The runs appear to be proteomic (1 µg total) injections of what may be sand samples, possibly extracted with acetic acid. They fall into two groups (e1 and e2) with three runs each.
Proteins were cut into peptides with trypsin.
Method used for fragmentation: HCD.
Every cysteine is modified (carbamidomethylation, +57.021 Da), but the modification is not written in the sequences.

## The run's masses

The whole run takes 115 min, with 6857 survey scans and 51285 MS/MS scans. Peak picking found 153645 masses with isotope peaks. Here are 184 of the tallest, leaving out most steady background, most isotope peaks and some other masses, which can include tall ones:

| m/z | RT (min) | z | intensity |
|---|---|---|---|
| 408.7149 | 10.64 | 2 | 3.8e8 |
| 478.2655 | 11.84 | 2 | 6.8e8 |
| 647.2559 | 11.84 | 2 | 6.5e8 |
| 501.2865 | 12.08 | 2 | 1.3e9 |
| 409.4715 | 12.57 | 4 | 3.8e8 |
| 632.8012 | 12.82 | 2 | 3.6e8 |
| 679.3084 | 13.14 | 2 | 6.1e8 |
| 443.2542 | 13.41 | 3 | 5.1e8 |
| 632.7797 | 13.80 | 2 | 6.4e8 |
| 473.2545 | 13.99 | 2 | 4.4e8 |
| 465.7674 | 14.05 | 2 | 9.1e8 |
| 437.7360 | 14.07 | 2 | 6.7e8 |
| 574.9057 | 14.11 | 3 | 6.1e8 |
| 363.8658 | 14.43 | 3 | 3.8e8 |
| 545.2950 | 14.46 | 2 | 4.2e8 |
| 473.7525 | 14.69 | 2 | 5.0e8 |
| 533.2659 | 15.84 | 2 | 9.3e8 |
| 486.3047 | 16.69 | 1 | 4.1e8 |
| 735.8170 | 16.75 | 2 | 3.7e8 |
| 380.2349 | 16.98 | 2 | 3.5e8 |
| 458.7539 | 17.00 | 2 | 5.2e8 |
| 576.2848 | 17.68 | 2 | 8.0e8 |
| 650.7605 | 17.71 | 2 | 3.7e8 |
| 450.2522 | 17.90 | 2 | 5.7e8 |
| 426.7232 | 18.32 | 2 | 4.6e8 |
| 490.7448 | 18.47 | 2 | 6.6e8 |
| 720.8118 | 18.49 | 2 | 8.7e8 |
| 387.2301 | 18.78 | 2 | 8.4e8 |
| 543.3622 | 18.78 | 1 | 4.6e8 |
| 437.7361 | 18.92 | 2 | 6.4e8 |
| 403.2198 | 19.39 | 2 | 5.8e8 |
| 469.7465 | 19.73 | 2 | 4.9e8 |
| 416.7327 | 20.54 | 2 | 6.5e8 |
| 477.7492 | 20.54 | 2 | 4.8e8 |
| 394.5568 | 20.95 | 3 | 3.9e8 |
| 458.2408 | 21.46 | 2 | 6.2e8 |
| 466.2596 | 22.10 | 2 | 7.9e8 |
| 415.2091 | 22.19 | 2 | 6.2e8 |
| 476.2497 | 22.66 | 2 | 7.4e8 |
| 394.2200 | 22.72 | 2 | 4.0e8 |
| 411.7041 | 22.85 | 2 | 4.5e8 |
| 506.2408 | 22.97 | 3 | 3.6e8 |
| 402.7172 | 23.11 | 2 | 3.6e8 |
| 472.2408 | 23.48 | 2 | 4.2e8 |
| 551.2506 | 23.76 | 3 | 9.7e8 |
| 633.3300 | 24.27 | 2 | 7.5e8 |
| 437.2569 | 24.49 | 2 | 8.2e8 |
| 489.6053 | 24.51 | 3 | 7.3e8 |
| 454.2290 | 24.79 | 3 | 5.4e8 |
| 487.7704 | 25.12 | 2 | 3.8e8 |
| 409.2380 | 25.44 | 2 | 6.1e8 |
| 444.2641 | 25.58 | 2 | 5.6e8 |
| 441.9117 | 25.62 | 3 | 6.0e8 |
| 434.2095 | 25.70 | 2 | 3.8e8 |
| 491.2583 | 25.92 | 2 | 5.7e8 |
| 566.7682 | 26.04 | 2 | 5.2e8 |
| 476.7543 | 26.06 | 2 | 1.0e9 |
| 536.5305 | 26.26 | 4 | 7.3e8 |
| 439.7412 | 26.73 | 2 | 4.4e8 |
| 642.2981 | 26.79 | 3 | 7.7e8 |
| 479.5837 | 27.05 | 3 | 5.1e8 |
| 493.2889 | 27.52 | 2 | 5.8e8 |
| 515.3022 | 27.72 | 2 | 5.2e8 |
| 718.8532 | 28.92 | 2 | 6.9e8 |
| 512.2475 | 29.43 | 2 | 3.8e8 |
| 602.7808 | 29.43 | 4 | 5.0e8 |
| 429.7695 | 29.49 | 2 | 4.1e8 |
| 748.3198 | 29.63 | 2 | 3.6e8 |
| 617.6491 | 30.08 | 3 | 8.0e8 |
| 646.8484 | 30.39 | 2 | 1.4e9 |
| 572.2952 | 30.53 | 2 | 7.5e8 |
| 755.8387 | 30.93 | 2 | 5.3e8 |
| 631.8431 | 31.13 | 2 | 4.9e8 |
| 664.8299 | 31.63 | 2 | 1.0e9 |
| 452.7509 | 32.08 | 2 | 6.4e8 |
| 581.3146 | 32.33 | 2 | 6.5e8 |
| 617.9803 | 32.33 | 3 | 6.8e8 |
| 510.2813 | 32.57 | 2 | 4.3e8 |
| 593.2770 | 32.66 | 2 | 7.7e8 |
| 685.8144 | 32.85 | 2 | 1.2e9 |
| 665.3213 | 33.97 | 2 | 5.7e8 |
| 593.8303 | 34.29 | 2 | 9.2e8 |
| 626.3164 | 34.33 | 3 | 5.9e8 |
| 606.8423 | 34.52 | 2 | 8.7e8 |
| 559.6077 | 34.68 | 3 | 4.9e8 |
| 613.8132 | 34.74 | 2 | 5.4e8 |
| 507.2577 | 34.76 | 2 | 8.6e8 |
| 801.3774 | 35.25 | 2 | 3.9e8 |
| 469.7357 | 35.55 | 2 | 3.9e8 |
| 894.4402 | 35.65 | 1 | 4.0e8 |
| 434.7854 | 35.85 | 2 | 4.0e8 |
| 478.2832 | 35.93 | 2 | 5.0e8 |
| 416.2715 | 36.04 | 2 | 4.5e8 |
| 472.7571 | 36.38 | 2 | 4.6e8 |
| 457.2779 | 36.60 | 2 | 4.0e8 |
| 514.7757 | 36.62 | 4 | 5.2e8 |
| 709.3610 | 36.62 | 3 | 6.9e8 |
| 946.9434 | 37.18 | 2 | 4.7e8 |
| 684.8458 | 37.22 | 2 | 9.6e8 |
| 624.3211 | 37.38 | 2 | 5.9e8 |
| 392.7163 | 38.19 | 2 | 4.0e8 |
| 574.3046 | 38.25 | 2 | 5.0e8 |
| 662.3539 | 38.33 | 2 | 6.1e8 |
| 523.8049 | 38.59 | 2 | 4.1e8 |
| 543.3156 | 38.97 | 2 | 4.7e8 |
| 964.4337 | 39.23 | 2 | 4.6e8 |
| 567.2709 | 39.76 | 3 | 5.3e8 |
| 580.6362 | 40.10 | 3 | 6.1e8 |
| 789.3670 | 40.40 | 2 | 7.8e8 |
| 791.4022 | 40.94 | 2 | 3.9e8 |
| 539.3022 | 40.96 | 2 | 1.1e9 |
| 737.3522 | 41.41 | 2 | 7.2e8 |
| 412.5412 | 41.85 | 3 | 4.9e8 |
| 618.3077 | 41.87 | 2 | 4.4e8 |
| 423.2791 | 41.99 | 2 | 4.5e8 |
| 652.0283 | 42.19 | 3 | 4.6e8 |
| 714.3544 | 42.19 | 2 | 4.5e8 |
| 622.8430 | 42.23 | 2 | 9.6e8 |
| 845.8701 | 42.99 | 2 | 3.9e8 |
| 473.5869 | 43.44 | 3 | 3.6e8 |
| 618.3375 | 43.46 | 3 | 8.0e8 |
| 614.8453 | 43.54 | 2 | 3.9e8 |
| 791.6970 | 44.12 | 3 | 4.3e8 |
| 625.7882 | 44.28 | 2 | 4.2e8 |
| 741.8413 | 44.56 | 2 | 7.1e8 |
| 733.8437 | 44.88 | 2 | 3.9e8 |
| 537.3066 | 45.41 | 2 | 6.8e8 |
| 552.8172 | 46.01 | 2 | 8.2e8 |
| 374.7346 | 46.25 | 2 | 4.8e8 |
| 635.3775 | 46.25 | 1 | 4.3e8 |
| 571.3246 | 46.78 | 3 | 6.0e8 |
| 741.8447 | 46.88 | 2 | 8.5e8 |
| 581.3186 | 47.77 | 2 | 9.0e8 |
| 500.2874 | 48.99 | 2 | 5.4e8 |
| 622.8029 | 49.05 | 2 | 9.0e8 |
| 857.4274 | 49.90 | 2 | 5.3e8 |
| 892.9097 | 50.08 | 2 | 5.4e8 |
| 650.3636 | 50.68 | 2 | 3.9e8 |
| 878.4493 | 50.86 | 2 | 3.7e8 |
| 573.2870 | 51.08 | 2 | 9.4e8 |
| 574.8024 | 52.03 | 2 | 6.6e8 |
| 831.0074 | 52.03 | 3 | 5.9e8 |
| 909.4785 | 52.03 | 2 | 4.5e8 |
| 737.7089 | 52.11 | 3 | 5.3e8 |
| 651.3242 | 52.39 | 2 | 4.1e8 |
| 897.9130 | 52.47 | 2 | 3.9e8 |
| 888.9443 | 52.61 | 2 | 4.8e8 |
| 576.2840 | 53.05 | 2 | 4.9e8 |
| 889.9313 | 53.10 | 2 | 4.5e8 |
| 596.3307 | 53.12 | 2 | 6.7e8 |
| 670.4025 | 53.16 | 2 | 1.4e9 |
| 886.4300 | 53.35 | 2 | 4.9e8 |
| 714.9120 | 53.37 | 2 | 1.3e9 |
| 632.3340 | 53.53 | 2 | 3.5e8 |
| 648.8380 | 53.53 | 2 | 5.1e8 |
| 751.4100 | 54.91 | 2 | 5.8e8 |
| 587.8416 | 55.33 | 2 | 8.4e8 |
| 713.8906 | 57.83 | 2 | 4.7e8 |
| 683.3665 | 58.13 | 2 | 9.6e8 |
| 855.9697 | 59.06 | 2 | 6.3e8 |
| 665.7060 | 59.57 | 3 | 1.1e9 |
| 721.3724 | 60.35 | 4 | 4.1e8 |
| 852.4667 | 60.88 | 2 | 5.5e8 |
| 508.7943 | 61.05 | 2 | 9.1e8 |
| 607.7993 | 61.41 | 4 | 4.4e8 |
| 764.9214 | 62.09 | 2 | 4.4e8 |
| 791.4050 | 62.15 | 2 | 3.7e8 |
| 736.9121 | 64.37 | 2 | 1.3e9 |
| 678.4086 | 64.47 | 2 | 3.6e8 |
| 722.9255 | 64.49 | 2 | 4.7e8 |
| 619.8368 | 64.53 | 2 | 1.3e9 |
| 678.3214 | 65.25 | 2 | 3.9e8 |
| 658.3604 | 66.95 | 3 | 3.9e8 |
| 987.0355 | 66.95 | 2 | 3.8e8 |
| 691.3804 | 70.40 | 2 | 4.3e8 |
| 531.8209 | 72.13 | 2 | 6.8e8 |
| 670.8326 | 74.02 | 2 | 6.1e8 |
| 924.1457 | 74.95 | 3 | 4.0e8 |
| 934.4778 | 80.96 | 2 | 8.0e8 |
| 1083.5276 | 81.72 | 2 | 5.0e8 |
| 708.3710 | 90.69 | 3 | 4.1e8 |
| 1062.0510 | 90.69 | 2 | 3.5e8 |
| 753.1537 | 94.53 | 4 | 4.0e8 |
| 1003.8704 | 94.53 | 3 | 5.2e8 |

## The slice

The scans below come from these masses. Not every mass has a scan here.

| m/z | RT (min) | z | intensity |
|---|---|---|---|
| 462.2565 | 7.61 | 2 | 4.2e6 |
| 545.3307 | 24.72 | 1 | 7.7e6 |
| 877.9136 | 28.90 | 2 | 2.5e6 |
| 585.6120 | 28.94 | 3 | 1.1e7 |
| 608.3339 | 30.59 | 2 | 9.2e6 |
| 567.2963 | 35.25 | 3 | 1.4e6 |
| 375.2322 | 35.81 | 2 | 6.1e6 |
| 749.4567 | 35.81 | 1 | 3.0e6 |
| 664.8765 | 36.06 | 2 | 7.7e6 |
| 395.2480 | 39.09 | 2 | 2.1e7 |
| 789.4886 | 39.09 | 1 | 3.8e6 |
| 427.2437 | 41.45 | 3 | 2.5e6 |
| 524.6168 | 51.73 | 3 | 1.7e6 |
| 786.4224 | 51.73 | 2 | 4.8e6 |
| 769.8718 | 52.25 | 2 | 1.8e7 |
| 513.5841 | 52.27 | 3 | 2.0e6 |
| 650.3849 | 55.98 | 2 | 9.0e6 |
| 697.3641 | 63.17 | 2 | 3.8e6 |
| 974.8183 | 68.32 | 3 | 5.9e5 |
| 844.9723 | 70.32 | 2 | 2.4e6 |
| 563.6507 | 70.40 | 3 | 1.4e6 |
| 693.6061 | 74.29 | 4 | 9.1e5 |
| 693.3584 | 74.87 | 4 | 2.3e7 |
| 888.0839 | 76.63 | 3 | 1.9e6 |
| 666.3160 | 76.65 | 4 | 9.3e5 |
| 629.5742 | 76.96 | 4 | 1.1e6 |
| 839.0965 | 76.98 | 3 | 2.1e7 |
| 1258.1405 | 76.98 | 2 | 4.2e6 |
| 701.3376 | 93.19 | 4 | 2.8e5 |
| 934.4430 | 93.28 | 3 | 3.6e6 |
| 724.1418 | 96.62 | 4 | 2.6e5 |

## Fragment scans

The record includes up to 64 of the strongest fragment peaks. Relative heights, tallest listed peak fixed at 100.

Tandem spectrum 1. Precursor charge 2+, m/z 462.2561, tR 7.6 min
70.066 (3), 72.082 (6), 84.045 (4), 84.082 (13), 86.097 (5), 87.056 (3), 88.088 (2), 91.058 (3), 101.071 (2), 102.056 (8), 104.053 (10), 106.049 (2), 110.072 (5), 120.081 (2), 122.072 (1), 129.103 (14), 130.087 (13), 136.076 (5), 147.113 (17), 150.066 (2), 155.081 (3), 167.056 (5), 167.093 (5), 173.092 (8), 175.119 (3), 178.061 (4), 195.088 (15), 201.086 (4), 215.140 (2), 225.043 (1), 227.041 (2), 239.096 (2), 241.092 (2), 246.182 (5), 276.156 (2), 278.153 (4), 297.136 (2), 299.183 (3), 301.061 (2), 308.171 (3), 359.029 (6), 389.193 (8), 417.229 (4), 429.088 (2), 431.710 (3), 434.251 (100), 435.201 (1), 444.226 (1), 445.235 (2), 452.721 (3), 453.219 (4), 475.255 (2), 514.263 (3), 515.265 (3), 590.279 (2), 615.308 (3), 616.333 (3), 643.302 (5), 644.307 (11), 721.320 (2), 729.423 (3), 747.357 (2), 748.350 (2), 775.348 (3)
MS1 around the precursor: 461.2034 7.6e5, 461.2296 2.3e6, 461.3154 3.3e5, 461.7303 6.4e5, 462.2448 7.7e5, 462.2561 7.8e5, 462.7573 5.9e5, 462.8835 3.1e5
Peak annotations: 72.082 immonium V; 84.082 immonium K-NH3; 86.097 immonium L/I; 87.056 immonium N; 110.072 immonium H; 129.103 y1-H2O; 130.087 y1-NH3; 147.113 y1; 167.093 a2; 195.088 b2; 246.182 y2; 308.171 b3; 616.333 y6; 729.423 y7
Possible sequences:
1) GHLAANNVK - 95%

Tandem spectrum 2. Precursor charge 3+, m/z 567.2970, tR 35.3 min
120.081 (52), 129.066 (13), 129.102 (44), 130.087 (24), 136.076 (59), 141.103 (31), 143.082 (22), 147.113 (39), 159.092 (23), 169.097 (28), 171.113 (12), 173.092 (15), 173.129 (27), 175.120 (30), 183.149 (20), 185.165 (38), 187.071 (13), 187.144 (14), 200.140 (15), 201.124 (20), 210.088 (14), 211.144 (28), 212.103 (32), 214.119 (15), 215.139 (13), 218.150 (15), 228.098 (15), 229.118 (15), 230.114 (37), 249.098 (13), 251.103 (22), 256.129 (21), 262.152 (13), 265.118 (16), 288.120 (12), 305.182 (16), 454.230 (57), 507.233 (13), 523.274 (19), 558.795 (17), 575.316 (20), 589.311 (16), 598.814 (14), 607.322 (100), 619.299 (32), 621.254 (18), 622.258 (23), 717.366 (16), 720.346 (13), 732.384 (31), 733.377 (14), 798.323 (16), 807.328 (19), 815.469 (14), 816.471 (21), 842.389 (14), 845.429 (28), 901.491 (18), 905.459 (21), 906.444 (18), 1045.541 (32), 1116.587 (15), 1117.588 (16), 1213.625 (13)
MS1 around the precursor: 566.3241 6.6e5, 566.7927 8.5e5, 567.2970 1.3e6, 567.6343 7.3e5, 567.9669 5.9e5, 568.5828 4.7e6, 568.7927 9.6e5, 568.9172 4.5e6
Peak annotations: 120.081 immonium F; 129.102 y1-H2O; 130.087 y1-NH3; 147.113 y1; 200.140 y2-H2O; 201.124 y2-NH3; 218.150 y2; 228.098 b3-H2O; 256.129 int PAS; 305.182 y3; 523.274 y9 2+; 558.795 y10 2+; 589.311 y5; 598.814 y11-NH3 2+; 607.322 y11 2+; 717.366 y6; 845.429 y7; 1045.541 y9; 1116.587 y10; 1117.588 y10 13C; 1213.625 y11
Possible sequences:
1) GSTQIPASLQQHFSAK - 99%

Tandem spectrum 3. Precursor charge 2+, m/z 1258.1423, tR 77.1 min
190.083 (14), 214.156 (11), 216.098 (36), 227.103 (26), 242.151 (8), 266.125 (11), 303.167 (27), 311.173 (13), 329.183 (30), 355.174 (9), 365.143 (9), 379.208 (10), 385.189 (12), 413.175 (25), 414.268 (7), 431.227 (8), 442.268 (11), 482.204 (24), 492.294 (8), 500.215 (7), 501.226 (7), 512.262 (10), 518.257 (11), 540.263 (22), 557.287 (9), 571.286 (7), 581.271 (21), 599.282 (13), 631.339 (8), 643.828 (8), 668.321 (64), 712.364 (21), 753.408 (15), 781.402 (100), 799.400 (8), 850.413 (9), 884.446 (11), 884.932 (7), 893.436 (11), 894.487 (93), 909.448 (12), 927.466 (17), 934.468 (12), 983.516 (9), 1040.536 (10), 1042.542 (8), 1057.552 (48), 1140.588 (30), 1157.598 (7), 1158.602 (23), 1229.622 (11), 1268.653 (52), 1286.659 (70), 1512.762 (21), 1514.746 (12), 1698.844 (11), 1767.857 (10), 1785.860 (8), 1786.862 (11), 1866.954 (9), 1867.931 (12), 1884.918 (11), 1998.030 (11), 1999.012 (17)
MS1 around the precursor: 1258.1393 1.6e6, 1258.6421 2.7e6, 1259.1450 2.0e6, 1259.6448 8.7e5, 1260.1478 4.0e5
Peak annotations: 190.083 y2; 214.156 int QI-CO; 216.098 int SQ; 227.103 int PE; 242.151 int QI; 266.125 int HQ; 303.167 y3; 311.173 int LSQ-H2O; 329.183 int LSQ; 379.208 int LHQ; 385.189 b4-H2O; 431.227 y4; 442.268 int LSQI; 492.294 int LHQI; 500.215 int PEWS; 501.226 y5-NH3; 518.257 y5; 540.263 b5; 599.282 int PEWSV; 631.339 y6; 643.828 b11 2+; 668.321 b6; 712.364 int PEWSVL; 753.408 a7; 781.402 b7; 884.446 b15-H2O 2+; 884.932 b15-NH3 2+; 893.436 b15 2+; 894.487 b8; 934.468 b16-NH3 2+; 1040.536 b9-NH3; 1057.552 b9; 1140.588 b10-H2O; 1158.602 b10; 1229.622 y11; 1268.653 b11-H2O; 1286.659 b11; 1512.762 b13; 1698.844 b14; 1767.857 b15-H2O; 1785.860 b15; 1786.862 b15 13C; 1866.954 b16-H2O; 1867.931 b16-NH3; 1884.918 b16; 1998.030 b17
Possible sequences:
1) MSALHQIIYTQPEWSVLSQIGN - 99%

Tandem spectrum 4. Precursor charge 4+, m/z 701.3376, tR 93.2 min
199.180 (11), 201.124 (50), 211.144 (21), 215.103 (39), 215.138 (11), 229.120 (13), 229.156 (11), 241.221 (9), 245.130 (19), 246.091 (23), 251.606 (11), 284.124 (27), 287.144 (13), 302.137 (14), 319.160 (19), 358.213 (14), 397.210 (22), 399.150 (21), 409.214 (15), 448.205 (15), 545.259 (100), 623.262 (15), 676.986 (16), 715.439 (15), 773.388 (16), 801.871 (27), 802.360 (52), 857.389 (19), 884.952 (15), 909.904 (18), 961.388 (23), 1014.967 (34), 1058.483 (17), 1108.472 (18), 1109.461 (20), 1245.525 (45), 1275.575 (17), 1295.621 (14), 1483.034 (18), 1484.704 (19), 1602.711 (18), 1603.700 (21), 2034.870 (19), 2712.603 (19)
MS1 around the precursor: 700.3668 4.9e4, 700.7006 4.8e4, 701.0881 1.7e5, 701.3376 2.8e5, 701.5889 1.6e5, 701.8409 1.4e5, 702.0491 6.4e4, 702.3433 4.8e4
Peak annotations: 201.124 int SL; 211.144 int LP; 215.103 b2; 245.130 int LM; 246.091 int MN; 284.124 b3-H2O; 302.137 b3; 319.160 y3; 358.213 int PFI; 397.210 b4-H2O; 399.150 int DPEG; 448.205 y4; 545.259 y5; 623.262 y10 2+; 676.986 y17 3+; 773.388 b7; 801.871 y13 2+; 857.389 y14-H2O 2+; 909.904 y15 2+; 961.388 y8; 1014.967 y17 2+; 1108.472 y9; 1245.525 y10; 1602.711 y13
Possible sequences:
1) DVSLMNLPLSEPFIHFDWDPEGDK as its M+1 isotope - 90%

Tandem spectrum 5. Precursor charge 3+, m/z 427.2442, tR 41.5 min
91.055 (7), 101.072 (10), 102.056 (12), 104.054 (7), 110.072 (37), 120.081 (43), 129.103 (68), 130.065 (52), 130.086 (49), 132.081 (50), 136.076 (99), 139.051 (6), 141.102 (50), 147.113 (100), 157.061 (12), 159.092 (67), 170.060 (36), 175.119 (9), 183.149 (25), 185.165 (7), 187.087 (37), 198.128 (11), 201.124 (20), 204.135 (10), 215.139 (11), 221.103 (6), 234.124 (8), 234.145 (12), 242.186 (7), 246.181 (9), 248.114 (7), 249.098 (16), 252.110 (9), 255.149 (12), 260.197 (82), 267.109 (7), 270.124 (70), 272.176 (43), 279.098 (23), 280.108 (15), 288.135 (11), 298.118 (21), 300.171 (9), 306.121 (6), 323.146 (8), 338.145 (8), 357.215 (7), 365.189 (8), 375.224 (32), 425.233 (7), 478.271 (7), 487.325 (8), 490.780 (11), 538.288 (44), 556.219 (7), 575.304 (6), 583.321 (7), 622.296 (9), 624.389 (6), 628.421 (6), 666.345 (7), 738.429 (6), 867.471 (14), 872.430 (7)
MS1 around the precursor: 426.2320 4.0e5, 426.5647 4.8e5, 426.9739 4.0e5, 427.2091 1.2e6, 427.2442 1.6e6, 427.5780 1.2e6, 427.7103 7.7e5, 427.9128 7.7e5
Peak annotations: 101.072 immonium Q; 102.056 immonium E; 110.072 immonium H; 129.103 y1-H2O; 130.086 y1-NH3; 147.113 y1; 159.092 immonium W; 246.181 y2; 272.176 a2; 300.171 b2; 357.215 y3-NH3; 425.233 y7-H2O 2+; 487.325 y4; 490.780 y8 2+; 575.304 y9-NH3 2+; 624.389 y5; 738.429 y6; 867.471 y7
Possible sequences:
1) LWIENHLQVK - 98%

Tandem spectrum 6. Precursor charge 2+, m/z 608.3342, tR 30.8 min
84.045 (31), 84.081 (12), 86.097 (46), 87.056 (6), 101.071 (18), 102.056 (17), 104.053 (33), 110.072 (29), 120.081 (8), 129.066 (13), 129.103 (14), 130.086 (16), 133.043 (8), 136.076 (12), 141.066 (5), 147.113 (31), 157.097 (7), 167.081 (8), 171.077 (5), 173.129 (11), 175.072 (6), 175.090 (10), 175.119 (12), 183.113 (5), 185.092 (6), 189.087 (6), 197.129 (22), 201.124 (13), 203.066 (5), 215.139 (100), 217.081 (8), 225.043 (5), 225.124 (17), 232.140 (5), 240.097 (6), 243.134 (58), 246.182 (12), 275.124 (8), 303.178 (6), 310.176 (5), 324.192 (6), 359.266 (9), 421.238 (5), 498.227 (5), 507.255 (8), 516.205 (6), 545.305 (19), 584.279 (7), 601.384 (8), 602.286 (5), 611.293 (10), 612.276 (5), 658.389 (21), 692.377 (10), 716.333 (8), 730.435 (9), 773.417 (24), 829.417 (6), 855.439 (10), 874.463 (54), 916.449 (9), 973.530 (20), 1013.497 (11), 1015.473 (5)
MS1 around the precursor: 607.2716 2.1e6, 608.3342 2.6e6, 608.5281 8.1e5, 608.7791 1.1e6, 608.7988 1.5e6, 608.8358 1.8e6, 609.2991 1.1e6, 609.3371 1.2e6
Peak annotations: 84.045 immonium E-H2O; 84.081 immonium K-NH3; 86.097 immonium L/I; 87.056 immonium N; 101.071 immonium Q; 102.056 a1; 129.103 y1-H2O; 130.086 y1-NH3; 147.113 y1; 173.129 int VT-CO; 183.113 int VT-H2O; 189.087 int TD-CO; 201.124 int VT; 215.139 a2; 217.081 int TD; 225.124 b2-H2O; 243.134 b2; 246.182 y2; 324.192 b3-H2O; 359.266 y3; 658.389 y6; 773.417 y7; 874.463 y8; 973.530 y9
Possible sequences:
1) ELVTDGNQLVK - 99%

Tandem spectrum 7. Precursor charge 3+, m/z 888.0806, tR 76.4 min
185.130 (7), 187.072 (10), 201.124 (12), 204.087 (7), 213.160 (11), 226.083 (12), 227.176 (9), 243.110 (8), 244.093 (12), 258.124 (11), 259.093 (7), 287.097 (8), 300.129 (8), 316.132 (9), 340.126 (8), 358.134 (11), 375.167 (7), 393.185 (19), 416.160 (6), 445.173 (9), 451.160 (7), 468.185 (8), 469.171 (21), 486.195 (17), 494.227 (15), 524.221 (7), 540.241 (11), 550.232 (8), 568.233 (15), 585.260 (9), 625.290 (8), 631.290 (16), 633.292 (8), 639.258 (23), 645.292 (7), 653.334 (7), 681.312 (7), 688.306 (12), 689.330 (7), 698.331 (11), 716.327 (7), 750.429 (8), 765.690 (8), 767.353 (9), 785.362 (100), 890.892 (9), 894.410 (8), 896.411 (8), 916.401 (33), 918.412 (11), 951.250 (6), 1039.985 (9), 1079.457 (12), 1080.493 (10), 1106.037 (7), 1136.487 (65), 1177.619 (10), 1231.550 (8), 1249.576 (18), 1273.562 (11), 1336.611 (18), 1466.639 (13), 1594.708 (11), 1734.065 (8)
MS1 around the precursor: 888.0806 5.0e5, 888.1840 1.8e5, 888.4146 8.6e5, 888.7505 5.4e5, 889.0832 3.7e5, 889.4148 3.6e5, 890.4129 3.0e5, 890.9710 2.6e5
Peak annotations: 185.130 int LA; 187.072 b2; 201.124 int SI; 213.160 int VI; 226.083 b3-H2O; 227.176 int IL; 243.110 int NQ; 244.093 b3; 258.124 int AW; 259.093 int EE; 287.097 int DGN; 300.129 int GNQ; 316.132 int WE; 340.126 b4-H2O; 358.134 b4; 375.167 y3-H2O; 393.185 y3; 445.173 int WEE; 468.185 b5-H2O; 469.171 b5-NH3; 486.195 b5; 494.227 y4; 540.241 y9 2+; 568.233 b6-NH3; 585.260 b6; 625.290 y11 2+; 631.290 y5; 639.258 int PGHTMD; 681.312 b7-NH3; 688.306 y6; 767.353 y7-H2O; 785.362 y7; 890.892 y15 2+; 916.401 y8; 1079.457 y9; 1080.493 y19-NH3 2+; 1136.487 y10; 1231.550 y11-H2O; 1249.576 y11; 1336.611 y12; 1594.708 y14
Possible sequences:
1) ADGNQVILAWEESIGYMPGHTMDK - 99%

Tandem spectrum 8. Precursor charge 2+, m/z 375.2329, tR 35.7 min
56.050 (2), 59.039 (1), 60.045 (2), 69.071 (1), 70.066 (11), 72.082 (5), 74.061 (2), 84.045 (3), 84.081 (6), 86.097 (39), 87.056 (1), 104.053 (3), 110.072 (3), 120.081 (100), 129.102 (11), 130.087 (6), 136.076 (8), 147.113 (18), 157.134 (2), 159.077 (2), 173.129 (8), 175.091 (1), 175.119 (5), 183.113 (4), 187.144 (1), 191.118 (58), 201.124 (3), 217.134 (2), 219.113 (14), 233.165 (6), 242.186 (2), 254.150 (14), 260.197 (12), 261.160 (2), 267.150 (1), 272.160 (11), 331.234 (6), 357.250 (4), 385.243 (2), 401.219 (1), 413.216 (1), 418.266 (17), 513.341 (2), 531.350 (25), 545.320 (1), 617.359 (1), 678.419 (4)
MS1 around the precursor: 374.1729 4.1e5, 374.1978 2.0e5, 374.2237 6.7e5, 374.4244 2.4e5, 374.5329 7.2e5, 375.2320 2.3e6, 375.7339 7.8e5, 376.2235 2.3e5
Peak annotations: 60.045 immonium S; 84.081 immonium K-NH3; 86.097 immonium L/I; 120.081 immonium F; 129.102 y1-H2O; 130.087 y1-NH3; 147.113 y1; 159.077 int SA; 191.118 a2; 201.124 y4-NH3 2+; 219.113 b2; 233.165 int FL-CO; 242.186 y2-H2O; 254.150 int LSA-H2O; 260.197 y2; 261.160 int FL; 272.160 int LSA; 331.234 y3; 385.243 int LSAL; 401.219 b4-H2O; 418.266 y4; 513.341 y5-H2O; 531.350 y5; 678.419 y6
Possible sequences:
1) AFLSALK - 99%

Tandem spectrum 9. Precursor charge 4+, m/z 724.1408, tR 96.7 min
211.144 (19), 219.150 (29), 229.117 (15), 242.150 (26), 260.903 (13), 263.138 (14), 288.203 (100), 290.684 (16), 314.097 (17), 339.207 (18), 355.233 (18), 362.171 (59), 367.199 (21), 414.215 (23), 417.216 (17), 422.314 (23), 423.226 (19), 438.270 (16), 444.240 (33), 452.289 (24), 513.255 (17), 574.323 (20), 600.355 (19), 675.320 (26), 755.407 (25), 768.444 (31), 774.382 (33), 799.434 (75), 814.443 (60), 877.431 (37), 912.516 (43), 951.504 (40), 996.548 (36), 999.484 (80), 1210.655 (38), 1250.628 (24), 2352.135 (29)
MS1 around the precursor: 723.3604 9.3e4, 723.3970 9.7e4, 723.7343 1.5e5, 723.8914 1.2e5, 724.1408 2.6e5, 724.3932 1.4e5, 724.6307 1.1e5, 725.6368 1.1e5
Peak annotations: 219.150 a2; 242.150 int IGA; 288.203 y2; 355.233 int IGAL; 362.171 b3; 452.289 int PIGAL; 574.323 b5; 814.443 y8; 877.431 y16 2+; 912.516 b9; 951.504 y9
Possible sequences:
1) VFDVLPIGALIDESVLCVHGGLSPDIR as its M+2 isotope - 90%

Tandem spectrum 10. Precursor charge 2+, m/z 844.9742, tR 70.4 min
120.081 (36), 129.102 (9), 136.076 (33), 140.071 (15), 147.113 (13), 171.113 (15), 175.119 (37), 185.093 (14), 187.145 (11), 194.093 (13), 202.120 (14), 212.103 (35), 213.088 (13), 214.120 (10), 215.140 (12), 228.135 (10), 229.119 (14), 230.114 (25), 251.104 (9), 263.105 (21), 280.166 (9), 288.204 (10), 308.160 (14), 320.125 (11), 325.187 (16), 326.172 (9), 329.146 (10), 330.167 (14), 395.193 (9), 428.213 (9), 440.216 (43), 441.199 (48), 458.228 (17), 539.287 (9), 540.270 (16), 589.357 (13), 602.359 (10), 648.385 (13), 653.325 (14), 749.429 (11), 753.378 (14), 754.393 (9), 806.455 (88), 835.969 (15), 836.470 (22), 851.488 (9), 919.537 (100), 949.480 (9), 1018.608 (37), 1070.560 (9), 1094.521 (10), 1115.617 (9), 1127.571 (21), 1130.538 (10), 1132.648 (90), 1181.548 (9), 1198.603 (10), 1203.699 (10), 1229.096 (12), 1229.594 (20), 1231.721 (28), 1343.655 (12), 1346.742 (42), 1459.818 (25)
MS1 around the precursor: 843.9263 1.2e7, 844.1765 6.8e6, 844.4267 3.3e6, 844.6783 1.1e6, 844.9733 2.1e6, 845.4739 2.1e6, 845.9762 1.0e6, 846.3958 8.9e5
Peak annotations: 120.081 immonium F; 175.119 y1; 187.145 int TI-CO; 202.120 a2; 212.103 b2-H2O; 213.088 b2-NH3; 214.120 int VN; 215.140 int TI; 229.119 int ID; 230.114 b2; 288.204 y2; 325.187 b3-H2O; 326.172 b3-NH3; 329.146 int DVN; 330.167 int TID; 428.213 int DVNV; 440.216 b4-H2O; 441.199 b4-NH3; 458.228 b4; 539.287 b5-H2O; 540.270 b5-NH3; 648.385 y5; 653.325 b6-H2O; 749.429 y6; 753.378 b7-NH3; 806.455 y7; 835.969 parent-H2O 2+; 836.470 parent-H2O 2+ 13C; 919.537 y8; 1018.608 y9; 1115.617 y10-NH3; 1132.648 y10; 1231.721 y11; 1346.742 y12; 1459.818 y13
Possible sequences:
1) QTIDVNVLGTFNVIR - 99%
Another precursor seems to contribute: IGGTYDMTYVTLDIK, 2+, precursor 845.43. Ions: 147.113 y1; 171.113 b2; 228.135 b3; 589.357 y5; 851.488 y7; 1198.603 y10

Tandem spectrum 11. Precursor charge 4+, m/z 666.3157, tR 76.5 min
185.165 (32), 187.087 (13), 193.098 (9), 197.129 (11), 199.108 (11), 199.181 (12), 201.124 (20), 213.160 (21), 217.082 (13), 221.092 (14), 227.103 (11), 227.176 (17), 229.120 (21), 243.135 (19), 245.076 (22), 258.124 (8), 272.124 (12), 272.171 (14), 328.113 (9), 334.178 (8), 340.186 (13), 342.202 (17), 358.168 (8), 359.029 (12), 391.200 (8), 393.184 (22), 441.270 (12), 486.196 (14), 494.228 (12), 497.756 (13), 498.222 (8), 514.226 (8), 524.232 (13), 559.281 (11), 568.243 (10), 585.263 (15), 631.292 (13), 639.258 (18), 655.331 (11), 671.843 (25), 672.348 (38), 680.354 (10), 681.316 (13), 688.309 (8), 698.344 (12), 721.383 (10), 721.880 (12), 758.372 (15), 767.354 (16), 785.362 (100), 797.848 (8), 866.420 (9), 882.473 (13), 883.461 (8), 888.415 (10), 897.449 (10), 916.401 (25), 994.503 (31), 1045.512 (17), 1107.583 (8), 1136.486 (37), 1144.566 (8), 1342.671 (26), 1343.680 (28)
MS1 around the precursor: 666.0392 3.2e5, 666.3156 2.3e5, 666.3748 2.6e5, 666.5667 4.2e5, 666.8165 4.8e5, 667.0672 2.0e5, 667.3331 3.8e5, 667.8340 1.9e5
Same neutral mass as scan 7, in a different charge state and at about the same time. The peaks in common include scan 7's b6, y3, y4, y5, y6, y7, y8 and y10.
Peak annotations: 334.178 int IGY; 393.184 y3; 486.196 b5; 494.228 y4; 524.232 int PGHTM; 568.243 b6-NH3; 585.263 b6; 631.292 y5; 639.258 int PGHTMD; 681.316 b7-NH3; 688.309 y6; 698.344 b7; 767.354 y7-H2O; 785.362 y7; 797.848 y14 2+; 882.473 b9; 916.401 y8; 1136.486 y10
Possible sequences:
1) ADGNQVILAWEESIGYMPGHTMDK - 99%

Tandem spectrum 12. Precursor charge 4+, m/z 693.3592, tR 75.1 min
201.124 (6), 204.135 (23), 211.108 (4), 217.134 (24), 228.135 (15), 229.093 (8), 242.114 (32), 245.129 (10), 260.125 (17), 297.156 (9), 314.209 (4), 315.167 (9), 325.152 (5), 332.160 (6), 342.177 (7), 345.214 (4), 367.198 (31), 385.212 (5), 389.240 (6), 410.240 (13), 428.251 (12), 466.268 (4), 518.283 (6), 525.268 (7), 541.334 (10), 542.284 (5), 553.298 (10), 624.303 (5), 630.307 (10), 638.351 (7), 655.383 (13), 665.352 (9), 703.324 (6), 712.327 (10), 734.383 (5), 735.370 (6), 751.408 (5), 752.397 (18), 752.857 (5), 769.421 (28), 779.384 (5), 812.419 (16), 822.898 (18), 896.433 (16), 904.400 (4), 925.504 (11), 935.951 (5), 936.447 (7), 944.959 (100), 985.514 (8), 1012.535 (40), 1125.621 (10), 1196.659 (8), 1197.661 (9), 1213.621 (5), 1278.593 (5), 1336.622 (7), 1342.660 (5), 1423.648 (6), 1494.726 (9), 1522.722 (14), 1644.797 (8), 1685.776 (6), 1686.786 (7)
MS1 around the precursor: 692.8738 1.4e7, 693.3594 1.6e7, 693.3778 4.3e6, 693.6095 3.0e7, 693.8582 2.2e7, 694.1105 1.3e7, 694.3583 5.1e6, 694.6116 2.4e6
Peak annotations: 201.124 int SL; 204.135 y2; 211.108 b2-NH3; 217.134 int PF-CO; 228.135 b2; 229.093 int NN; 245.129 int PF; 297.156 b3-H2O; 314.209 int SLL; 315.167 b3; 332.160 int PFS; 342.177 int LNN; 367.198 y3; 410.240 b4-H2O; 428.251 b4; 466.268 y4; 541.334 b5; 553.298 y5; 630.307 y16 3+; 638.351 b6-NH3; 655.383 b6; 751.408 b7-H2O; 752.397 b7-NH3; 769.421 b7; 779.384 y13 2+; 822.898 y14 2+; 896.433 y15 2+; 935.951 y16-H2O 2+; 936.447 y16-NH3 2+; 944.959 y16 2+; 985.514 y8; 1213.621 y10; 1342.660 y11; 1644.797 y14
Possible sequences:
1) VQSLLNNIPFSSQEIDRFESVYGK - 99%
Another precursor seems to contribute: STAISLFFELEK, 2+, precursor 692.87. Ions: 260.125 b3; 389.240 y3; 518.283 y4; 665.352 y5; 812.419 y6; 925.504 y7; 1012.535 y8; 1125.621 y9; 1196.659 y10

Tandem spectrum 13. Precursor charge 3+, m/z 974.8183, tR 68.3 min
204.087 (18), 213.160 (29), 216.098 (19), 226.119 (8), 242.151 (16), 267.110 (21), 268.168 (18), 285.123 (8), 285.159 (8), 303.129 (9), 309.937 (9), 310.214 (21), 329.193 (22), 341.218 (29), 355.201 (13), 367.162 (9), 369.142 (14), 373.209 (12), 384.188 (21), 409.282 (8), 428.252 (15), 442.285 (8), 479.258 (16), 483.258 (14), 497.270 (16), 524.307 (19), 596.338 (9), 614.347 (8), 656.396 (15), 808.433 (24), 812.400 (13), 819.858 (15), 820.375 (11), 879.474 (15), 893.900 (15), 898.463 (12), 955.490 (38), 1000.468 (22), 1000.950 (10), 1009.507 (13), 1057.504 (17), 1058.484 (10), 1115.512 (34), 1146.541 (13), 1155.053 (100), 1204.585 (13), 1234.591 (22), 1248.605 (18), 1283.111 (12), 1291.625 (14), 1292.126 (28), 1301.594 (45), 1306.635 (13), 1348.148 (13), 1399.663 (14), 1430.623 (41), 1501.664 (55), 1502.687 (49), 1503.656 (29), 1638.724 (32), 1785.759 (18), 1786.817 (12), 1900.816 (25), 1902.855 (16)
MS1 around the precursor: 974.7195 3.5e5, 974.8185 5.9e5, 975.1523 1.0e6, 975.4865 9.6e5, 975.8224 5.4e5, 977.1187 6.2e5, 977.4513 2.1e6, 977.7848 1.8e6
Peak annotations: 213.160 b2; 216.098 int QS; 242.151 int IQ; 268.168 int LGP; 303.129 int QSS; 310.214 int PVI; 329.193 y3; 341.218 b3; 409.282 int VPVI; 428.252 b4; 442.285 y4; 497.270 b5-H2O; 524.307 int PVIVD; 596.338 b6-H2O; 614.347 b6; 819.858 y14 2+; 898.463 y8; 955.490 y9; 1000.468 y17 2+; 1115.512 y10; 1146.541 y20-NH3 2+; 1155.053 y20 2+; 1204.585 y21 2+; 1283.111 y23-NH3 2+; 1291.625 y23 2+; 1292.126 y23 2+ 13C; 1301.594 y11; 1430.623 y12; 1501.664 y13; 1638.724 y14; 1785.759 y15; 1900.816 y16
Possible sequences:
1) VIQSSVPVIVDFHAEWCGPCQALGPR - 99%

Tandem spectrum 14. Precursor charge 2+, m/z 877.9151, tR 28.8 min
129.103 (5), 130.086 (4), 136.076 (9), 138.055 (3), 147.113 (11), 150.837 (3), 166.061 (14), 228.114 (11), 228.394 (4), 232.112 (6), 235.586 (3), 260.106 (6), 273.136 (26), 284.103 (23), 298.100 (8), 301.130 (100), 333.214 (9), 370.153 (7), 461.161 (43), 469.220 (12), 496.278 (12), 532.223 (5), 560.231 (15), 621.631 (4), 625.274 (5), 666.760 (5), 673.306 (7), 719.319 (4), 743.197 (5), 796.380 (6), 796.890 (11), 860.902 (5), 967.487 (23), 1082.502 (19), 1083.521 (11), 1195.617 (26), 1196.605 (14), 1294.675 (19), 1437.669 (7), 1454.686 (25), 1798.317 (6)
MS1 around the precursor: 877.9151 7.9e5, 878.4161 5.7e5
Peak annotations: 129.103 y1-H2O; 130.086 y1-NH3; 136.076 immonium Y; 147.113 y1; 232.112 int CV-CO; 260.106 int CV; 273.136 a2; 298.100 int HC; 301.130 b2; 333.214 y3; 461.161 b3; 496.278 y4; 560.231 b4; 673.306 b5; 796.380 y14 2+; 967.487 y9; 1082.502 y10; 1294.675 y12; 1437.669 y13-NH3; 1454.686 y13
Possible sequences:
1) YHCVIDGTNAQYSVK - 99%

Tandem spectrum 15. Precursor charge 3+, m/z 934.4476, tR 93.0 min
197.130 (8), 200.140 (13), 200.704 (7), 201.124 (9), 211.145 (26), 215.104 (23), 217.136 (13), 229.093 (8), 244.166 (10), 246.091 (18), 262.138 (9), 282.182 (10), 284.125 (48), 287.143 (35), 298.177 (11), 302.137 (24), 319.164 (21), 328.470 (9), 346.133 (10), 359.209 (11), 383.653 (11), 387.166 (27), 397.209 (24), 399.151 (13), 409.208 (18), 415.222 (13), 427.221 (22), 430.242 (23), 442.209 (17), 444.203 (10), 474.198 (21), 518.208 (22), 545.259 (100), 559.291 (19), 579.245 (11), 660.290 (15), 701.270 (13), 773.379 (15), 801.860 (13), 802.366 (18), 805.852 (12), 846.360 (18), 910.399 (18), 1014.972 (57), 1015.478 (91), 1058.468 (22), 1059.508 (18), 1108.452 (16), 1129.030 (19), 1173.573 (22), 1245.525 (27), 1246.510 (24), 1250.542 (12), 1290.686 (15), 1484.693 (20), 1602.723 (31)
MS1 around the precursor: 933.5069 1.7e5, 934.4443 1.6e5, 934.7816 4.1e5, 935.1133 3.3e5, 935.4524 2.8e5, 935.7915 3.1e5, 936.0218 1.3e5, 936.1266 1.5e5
Peak annotations: 201.124 int SL; 211.145 int LP; 215.104 b2; 246.091 int MN; 262.138 y2; 284.125 b3-H2O; 298.177 int PLS; 302.137 b3; 319.164 y3; 397.209 b4-H2O; 399.151 int DPEG; 415.222 b4; 427.221 int PLSE; 545.259 y5; 660.290 b6; 773.379 b7; 801.860 y13 2+; 802.366 y13 2+ 13C; 846.360 y7; 1014.972 y17 2+; 1015.478 y17 2+ 13C; 1108.452 y9; 1129.030 b19 2+; 1245.525 y10; 1602.723 y13
Possible sequences:
1) DVSLMNLPLSEPFIHFDWDPEGDK - 99%

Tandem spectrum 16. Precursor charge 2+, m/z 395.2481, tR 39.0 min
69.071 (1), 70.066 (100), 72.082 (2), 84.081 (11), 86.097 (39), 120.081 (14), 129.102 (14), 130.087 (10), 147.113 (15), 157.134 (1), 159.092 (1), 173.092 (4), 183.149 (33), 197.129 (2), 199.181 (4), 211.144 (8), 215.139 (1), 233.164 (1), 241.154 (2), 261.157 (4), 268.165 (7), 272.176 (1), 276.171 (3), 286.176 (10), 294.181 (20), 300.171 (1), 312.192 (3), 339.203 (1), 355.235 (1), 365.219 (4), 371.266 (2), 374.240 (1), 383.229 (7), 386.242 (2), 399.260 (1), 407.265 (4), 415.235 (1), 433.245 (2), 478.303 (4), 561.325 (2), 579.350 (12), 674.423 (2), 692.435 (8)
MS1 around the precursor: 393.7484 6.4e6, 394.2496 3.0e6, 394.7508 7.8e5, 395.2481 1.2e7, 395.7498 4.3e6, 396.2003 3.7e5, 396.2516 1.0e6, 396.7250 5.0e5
Peak annotations: 70.066 immonium P; 84.081 immonium K-NH3; 86.097 immonium L/I; 120.081 immonium F; 129.102 y1-H2O; 130.087 y1-NH3; 147.113 y1; 173.092 int TA; 183.149 a2; 197.129 int LT-H2O; 211.144 b2; 215.139 int LT; 268.165 int LTA-H2O; 276.171 y2-H2O; 286.176 int LTA; 294.181 y2; 312.192 b3; 355.235 a4; 365.219 b4-H2O; 383.229 b4; 386.242 parent-H2O 2+; 399.260 int LTAI; 407.265 y3; 433.245 int TAIF; 478.303 y4; 579.350 y5; 674.423 y6-H2O; 692.435 y6
Possible sequences:
1) PLTAIFK - 90%

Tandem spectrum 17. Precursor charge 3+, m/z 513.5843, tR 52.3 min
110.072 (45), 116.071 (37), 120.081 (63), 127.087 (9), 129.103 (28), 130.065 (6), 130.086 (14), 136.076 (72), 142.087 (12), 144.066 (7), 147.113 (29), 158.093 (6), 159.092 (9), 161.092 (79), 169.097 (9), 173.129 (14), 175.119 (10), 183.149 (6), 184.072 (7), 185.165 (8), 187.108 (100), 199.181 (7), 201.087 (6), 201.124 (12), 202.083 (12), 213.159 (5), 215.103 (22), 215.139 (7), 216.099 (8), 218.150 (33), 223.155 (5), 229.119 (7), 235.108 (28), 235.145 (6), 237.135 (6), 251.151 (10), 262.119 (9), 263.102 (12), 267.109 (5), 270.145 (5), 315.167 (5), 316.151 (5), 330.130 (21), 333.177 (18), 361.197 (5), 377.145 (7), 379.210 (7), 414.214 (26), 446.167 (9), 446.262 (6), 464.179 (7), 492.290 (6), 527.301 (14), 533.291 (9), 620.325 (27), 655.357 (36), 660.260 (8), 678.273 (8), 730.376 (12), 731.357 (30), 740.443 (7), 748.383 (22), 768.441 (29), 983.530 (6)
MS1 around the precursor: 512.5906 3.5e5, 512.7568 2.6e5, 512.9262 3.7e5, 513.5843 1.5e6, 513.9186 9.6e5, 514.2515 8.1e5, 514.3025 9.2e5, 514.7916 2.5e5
Peak annotations: 120.081 immonium F; 129.103 y1-H2O; 130.086 y1-NH3; 147.113 y1; 184.072 int NS-H2O; 187.108 a2; 201.124 y2-NH3; 202.083 int NS; 215.103 b2; 216.099 int QS; 218.150 y2; 229.119 int ID; 235.108 int DF-CO; 262.119 int FN; 263.102 int DF; 315.167 y3-H2O; 316.151 y3-NH3; 330.130 b3; 333.177 y3; 377.145 int DFN; 446.262 y4; 464.179 int DFNS; 533.291 y5; 620.325 y6; 660.260 b6-H2O; 678.273 b6; 730.376 y7-H2O; 731.357 y7-NH3; 748.383 y7
Possible sequences:
1) DVDFNSIQSSIDAK - 99%

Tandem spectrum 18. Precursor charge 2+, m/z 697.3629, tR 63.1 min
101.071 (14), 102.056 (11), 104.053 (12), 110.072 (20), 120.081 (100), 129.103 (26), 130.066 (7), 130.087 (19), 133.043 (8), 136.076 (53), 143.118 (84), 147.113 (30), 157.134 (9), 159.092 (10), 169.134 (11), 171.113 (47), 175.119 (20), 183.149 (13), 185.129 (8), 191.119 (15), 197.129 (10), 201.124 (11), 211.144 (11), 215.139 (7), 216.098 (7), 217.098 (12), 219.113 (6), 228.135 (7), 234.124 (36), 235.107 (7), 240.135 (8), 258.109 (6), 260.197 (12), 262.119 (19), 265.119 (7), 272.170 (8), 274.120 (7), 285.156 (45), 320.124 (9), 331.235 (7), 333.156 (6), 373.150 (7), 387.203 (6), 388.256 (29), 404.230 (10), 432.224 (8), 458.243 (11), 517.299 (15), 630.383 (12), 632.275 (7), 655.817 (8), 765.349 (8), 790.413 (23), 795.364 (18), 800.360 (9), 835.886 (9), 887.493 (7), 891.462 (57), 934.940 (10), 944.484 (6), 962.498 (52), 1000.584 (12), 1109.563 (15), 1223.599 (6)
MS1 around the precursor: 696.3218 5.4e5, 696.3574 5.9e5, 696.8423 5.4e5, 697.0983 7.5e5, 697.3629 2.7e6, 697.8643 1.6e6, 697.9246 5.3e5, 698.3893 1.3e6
Peak annotations: 102.056 immonium E; 120.081 immonium F; 129.103 y1-H2O; 130.087 y1-NH3; 133.043 immonium C(cam); 143.118 a2; 147.113 y1; 157.134 int AL-CO; 171.113 b2; 185.129 int AL; 191.119 int FA-CO; 219.113 int FA; 228.135 int LN; 234.124 int NF-CO; 258.109 int EGA; 260.197 y2; 262.119 int NF; 285.156 b3; 331.235 y3; 333.156 int NFA; 388.256 y4; 404.230 a4; 432.224 b4; 517.299 y5; 630.383 y6; 790.413 y7; 891.462 y8; 944.484 y9-H2O; 962.498 y9; 1109.563 y10; 1223.599 y11
Possible sequences:
1) GLNFATCLEGALK - 99%

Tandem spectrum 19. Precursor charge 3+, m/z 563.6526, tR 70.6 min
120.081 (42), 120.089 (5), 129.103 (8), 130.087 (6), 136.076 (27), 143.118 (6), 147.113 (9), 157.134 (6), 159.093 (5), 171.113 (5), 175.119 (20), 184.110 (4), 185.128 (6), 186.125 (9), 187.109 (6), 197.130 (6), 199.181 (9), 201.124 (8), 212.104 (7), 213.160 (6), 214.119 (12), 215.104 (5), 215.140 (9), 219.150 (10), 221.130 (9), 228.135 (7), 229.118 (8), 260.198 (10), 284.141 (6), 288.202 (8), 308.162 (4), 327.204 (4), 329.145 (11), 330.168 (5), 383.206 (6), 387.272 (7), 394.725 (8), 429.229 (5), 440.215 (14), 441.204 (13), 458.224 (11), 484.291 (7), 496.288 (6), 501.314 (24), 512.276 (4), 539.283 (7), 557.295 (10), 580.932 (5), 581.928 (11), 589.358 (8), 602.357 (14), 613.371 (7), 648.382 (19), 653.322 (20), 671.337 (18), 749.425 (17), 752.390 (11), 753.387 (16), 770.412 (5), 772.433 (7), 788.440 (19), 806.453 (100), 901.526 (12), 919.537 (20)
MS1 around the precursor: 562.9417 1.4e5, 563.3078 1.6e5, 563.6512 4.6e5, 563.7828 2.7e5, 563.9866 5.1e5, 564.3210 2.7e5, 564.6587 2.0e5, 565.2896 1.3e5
Same neutral mass as scan 10, in a different charge state and at about the same time. Shared peaks include that scan's b4, y1, y2, y5, y6, y7 and y8.
Peak annotations: 120.081 immonium F; 143.118 int LG-CO; 171.113 int LG; 175.119 y1; 186.125 int VN-CO; 187.109 int DV-CO; 197.130 int TI-H2O; 201.124 int ID-CO; 212.104 b2-H2O; 213.160 int VL; 214.119 int VN; 215.104 int DV; 215.140 int TI; 229.118 int ID; 288.202 y2; 327.204 int NVL; 329.145 int DVN; 330.168 int TID; 387.272 y3; 394.725 y7-H2O 2+; 440.215 b4-H2O; 458.224 b4; 484.291 y4-NH3; 501.314 y4; 539.283 b5-H2O; 557.295 b5; 648.382 y5; 653.322 b6-H2O; 671.337 b6; 749.425 y6; 752.390 b7-H2O; 770.412 b7; 772.433 y14-NH3 2+; 788.440 y7-H2O; 806.453 y7; 901.526 y8-H2O; 919.537 y8
Possible sequences:
1) QTIDVNVLGTFNVIR - 99%

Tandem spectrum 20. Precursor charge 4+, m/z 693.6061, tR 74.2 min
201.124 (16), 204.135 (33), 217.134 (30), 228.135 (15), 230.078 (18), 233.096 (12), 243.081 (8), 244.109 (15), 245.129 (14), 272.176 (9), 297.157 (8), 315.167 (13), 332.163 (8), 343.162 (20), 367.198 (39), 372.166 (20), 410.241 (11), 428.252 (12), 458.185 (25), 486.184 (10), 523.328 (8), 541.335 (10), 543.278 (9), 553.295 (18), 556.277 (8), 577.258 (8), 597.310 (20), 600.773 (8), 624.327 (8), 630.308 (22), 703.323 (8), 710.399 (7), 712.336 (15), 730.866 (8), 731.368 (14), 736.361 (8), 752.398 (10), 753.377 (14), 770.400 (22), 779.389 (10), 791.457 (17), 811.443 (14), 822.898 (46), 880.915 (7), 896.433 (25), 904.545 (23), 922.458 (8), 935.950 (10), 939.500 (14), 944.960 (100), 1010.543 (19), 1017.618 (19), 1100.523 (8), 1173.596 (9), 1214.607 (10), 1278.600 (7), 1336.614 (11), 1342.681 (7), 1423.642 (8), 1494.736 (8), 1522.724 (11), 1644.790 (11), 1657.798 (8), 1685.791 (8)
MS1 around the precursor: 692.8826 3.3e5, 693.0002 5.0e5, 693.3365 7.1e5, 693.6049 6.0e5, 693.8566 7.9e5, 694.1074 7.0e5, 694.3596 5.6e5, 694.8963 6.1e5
Relative to scan 12, the neutral mass is about 0.99 Da heavier. Recurring here: scan 12's y3, y5, y13 2+, y14, y14 2+, y15 2+, y16 2+ and y16 3+. Shifted by that mass: that scan's b7 to 770.400.
Peak annotations: 201.124 int SL; 204.135 y2; 217.134 int PF-CO; 228.135 b2; 230.078 int NN[+0.9840]; 245.129 int PF; 297.157 b3-H2O; 315.167 b3; 332.163 int PFS; 343.162 int LNN[+0.9840]; 367.198 y3; 410.241 b4-H2O; 428.252 b4; 523.328 b5-H2O; 541.335 b5; 553.295 y5; 630.308 y16 3+; 752.398 b7-H2O; 753.377 b7-NH3; 770.400 b7; 779.389 y13 2+; 822.898 y14 2+; 896.433 y15 2+; 935.950 y16-H2O 2+; 944.960 y16 2+; 1644.790 y14
Possible sequences:
1) VQSLLNN[+0.9840]IPFSSQEIDRFESVYGK - 65%
2) VQSLLN[+0.9840]NIPFSSQEIDRFESVYGK - 30%
Too few site-determining ions to place the modification firmly.

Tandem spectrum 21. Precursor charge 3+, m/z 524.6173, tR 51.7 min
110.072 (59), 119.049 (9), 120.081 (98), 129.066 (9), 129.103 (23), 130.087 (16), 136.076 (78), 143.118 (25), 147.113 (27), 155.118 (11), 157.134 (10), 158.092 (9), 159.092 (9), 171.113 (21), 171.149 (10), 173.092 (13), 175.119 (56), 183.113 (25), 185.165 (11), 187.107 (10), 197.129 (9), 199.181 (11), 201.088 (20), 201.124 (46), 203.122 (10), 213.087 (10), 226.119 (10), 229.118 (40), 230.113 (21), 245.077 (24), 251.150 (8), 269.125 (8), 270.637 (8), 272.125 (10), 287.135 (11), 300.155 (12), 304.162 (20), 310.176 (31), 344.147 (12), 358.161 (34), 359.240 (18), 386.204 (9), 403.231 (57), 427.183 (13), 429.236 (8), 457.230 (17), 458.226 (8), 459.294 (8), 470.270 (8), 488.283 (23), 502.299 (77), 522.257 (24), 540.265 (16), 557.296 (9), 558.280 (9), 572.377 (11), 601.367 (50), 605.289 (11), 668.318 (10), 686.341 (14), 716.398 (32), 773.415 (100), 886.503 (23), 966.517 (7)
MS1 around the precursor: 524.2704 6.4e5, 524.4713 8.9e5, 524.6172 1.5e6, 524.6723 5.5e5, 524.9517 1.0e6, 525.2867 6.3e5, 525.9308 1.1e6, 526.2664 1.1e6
Peak annotations: 143.118 int IG-CO; 158.092 y1-NH3; 171.113 int IG; 175.119 y1; 201.124 a2; 229.118 b2; 230.113 int TQ; 245.077 int DE; 272.125 int GDV; 287.135 y2-NH3; 304.162 y2; 344.147 int DEV; 358.161 b3; 386.204 y3-NH3; 403.231 y3; 429.236 a4; 457.230 b4; 458.226 int EVTQ; 502.299 y4; 540.265 b5-H2O; 558.280 b5; 601.367 y5; 686.341 b6; 716.398 y6; 773.415 y7; 886.503 y8
Possible sequences:
1) IDEVTQIGDVVVER - 99%

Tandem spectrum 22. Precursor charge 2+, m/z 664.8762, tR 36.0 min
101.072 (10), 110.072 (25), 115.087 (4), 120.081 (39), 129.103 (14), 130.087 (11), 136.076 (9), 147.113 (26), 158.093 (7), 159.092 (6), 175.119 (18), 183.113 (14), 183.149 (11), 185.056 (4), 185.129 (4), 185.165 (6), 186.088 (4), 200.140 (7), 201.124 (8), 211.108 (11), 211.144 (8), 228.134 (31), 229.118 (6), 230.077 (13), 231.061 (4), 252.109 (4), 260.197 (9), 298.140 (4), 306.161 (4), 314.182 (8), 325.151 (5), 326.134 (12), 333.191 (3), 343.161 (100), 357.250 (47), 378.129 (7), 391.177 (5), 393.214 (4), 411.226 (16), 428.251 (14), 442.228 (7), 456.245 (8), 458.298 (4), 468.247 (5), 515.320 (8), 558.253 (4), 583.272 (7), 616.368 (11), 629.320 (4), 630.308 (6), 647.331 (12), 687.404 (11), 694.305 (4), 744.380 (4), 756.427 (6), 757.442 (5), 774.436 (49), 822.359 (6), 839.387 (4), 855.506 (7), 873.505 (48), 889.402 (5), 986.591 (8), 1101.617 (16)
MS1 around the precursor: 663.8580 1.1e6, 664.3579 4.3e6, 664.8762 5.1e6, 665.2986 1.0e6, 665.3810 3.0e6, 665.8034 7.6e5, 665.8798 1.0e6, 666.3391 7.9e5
Peak annotations: 129.103 y1-H2O; 130.087 y1-NH3; 147.113 y1; 183.149 int PI-CO; 200.140 a2; 201.124 int DI-CO; 211.108 b2-NH3; 211.144 int PI; 228.134 b2; 229.118 int DI; 230.077 int ND; 260.197 y2; 325.151 b3-H2O; 326.134 b3-NH3; 343.161 b3; 357.250 y3; 428.251 y9-H2O 2+; 442.228 int NDIV; 456.245 b4; 458.298 y4; 515.320 y5; 616.368 y6; 687.404 y7; 756.427 y8-H2O; 774.436 y8; 873.505 y9; 986.591 y10; 1101.617 y11
Possible sequences:
1) LNDIVSATGTPIK - 99%

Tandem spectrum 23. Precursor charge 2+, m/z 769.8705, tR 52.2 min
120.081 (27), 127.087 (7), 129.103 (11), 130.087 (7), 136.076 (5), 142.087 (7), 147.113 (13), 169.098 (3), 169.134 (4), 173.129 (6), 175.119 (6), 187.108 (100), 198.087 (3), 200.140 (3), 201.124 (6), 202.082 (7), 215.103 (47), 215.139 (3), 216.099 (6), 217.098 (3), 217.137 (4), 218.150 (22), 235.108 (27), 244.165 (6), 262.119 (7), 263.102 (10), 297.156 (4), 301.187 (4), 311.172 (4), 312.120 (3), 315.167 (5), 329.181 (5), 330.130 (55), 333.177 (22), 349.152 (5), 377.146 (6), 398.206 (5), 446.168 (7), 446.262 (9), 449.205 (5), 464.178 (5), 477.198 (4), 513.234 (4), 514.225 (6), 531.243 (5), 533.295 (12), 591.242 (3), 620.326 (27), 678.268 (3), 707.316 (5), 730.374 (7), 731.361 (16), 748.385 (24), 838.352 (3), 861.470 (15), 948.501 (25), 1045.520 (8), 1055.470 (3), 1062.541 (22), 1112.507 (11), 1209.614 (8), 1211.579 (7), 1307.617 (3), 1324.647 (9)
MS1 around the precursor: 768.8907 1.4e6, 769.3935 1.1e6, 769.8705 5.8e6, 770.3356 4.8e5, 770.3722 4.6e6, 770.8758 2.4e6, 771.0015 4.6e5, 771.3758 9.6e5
Same neutral mass as scan 17, at another charge and at about the same time. The peaks in common include scan 17's b6, y1, y2, y3, y4, y5, y6 and y7.
Peak annotations: 120.081 immonium F; 129.103 y1-H2O; 130.087 y1-NH3; 147.113 y1; 187.108 a2; 200.140 y2-H2O; 201.124 y2-NH3; 202.082 int NS; 215.103 b2; 218.150 y2; 235.108 int DF-CO; 262.119 int FN; 263.102 int DF; 312.120 b3-H2O; 315.167 y3-H2O; 330.130 b3; 333.177 y3; 349.152 int FNS; 377.146 int DFN; 446.262 y4; 449.205 a4; 464.178 int DFNS; 477.198 b4; 533.295 y5; 591.242 b5; 620.326 y6; 678.268 b6; 730.374 y7-H2O; 731.361 y7-NH3; 748.385 y7; 861.470 y8; 948.501 y9; 1045.520 y10-NH3; 1062.541 y10; 1209.614 y11; 1307.617 y12-NH3; 1324.647 y12
Possible sequences:
1) DVDFNSIQSSIDAK - 99%
Another precursor seems to contribute: GASIVGSDESFAMIR, 2+, precursor 770.38. Ions: 175.119 y1; 216.099 b3; 329.181 b4; 1112.507 y10; 1211.579 y11

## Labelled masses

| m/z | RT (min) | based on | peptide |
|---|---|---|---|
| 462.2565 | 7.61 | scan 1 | GHLAANNVK |
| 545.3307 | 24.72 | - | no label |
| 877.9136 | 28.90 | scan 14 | YHCVIDGTNAQYSVK |
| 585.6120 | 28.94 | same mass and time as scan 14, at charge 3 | YHCVIDGTNAQYSVK |
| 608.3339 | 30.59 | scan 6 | ELVTDGNQLVK |
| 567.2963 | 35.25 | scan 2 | GSTQIPASLQQHFSAK |
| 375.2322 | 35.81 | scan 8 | AFLSALK |
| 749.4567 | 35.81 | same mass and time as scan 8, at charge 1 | AFLSALK |
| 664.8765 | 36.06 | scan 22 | LNDIVSATGTPIK |
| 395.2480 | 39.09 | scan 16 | PLTAIFK |
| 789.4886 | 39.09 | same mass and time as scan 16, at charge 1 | PLTAIFK |
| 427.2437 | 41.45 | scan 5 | LWIENHLQVK |
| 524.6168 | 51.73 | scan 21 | IDEVTQIGDVVVER |
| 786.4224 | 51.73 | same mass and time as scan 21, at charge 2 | IDEVTQIGDVVVER |
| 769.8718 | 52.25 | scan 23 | DVDFNSIQSSIDAK |
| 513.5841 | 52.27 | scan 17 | DVDFNSIQSSIDAK |
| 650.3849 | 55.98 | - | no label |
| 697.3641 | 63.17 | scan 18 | GLNFATCLEGALK |
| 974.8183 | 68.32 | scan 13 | VIQSSVPVIVDFHAEWCGPCQALGPR |
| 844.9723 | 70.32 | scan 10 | QTIDVNVLGTFNVIR |
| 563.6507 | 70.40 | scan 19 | QTIDVNVLGTFNVIR |
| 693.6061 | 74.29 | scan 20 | VQSLLNN[+0.9840]IPFSSQEIDRFESVYGK (site uncertain) |
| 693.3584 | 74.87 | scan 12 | VQSLLNNIPFSSQEIDRFESVYGK |
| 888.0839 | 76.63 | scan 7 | ADGNQVILAWEESIGYMPGHTMDK |
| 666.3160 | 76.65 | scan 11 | ADGNQVILAWEESIGYMPGHTMDK |
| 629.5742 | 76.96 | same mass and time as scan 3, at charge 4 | MSALHQIIYTQPEWSVLSQIGN |
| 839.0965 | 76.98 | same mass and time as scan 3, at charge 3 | MSALHQIIYTQPEWSVLSQIGN |
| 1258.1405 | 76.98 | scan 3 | MSALHQIIYTQPEWSVLSQIGN |
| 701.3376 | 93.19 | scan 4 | DVSLMNLPLSEPFIHFDWDPEGDK as its M+1 isotope |
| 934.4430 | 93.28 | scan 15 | DVSLMNLPLSEPFIHFDWDPEGDK |
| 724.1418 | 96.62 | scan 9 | VFDVLPIGALIDESVLCVHGGLSPDIR as its M+2 isotope |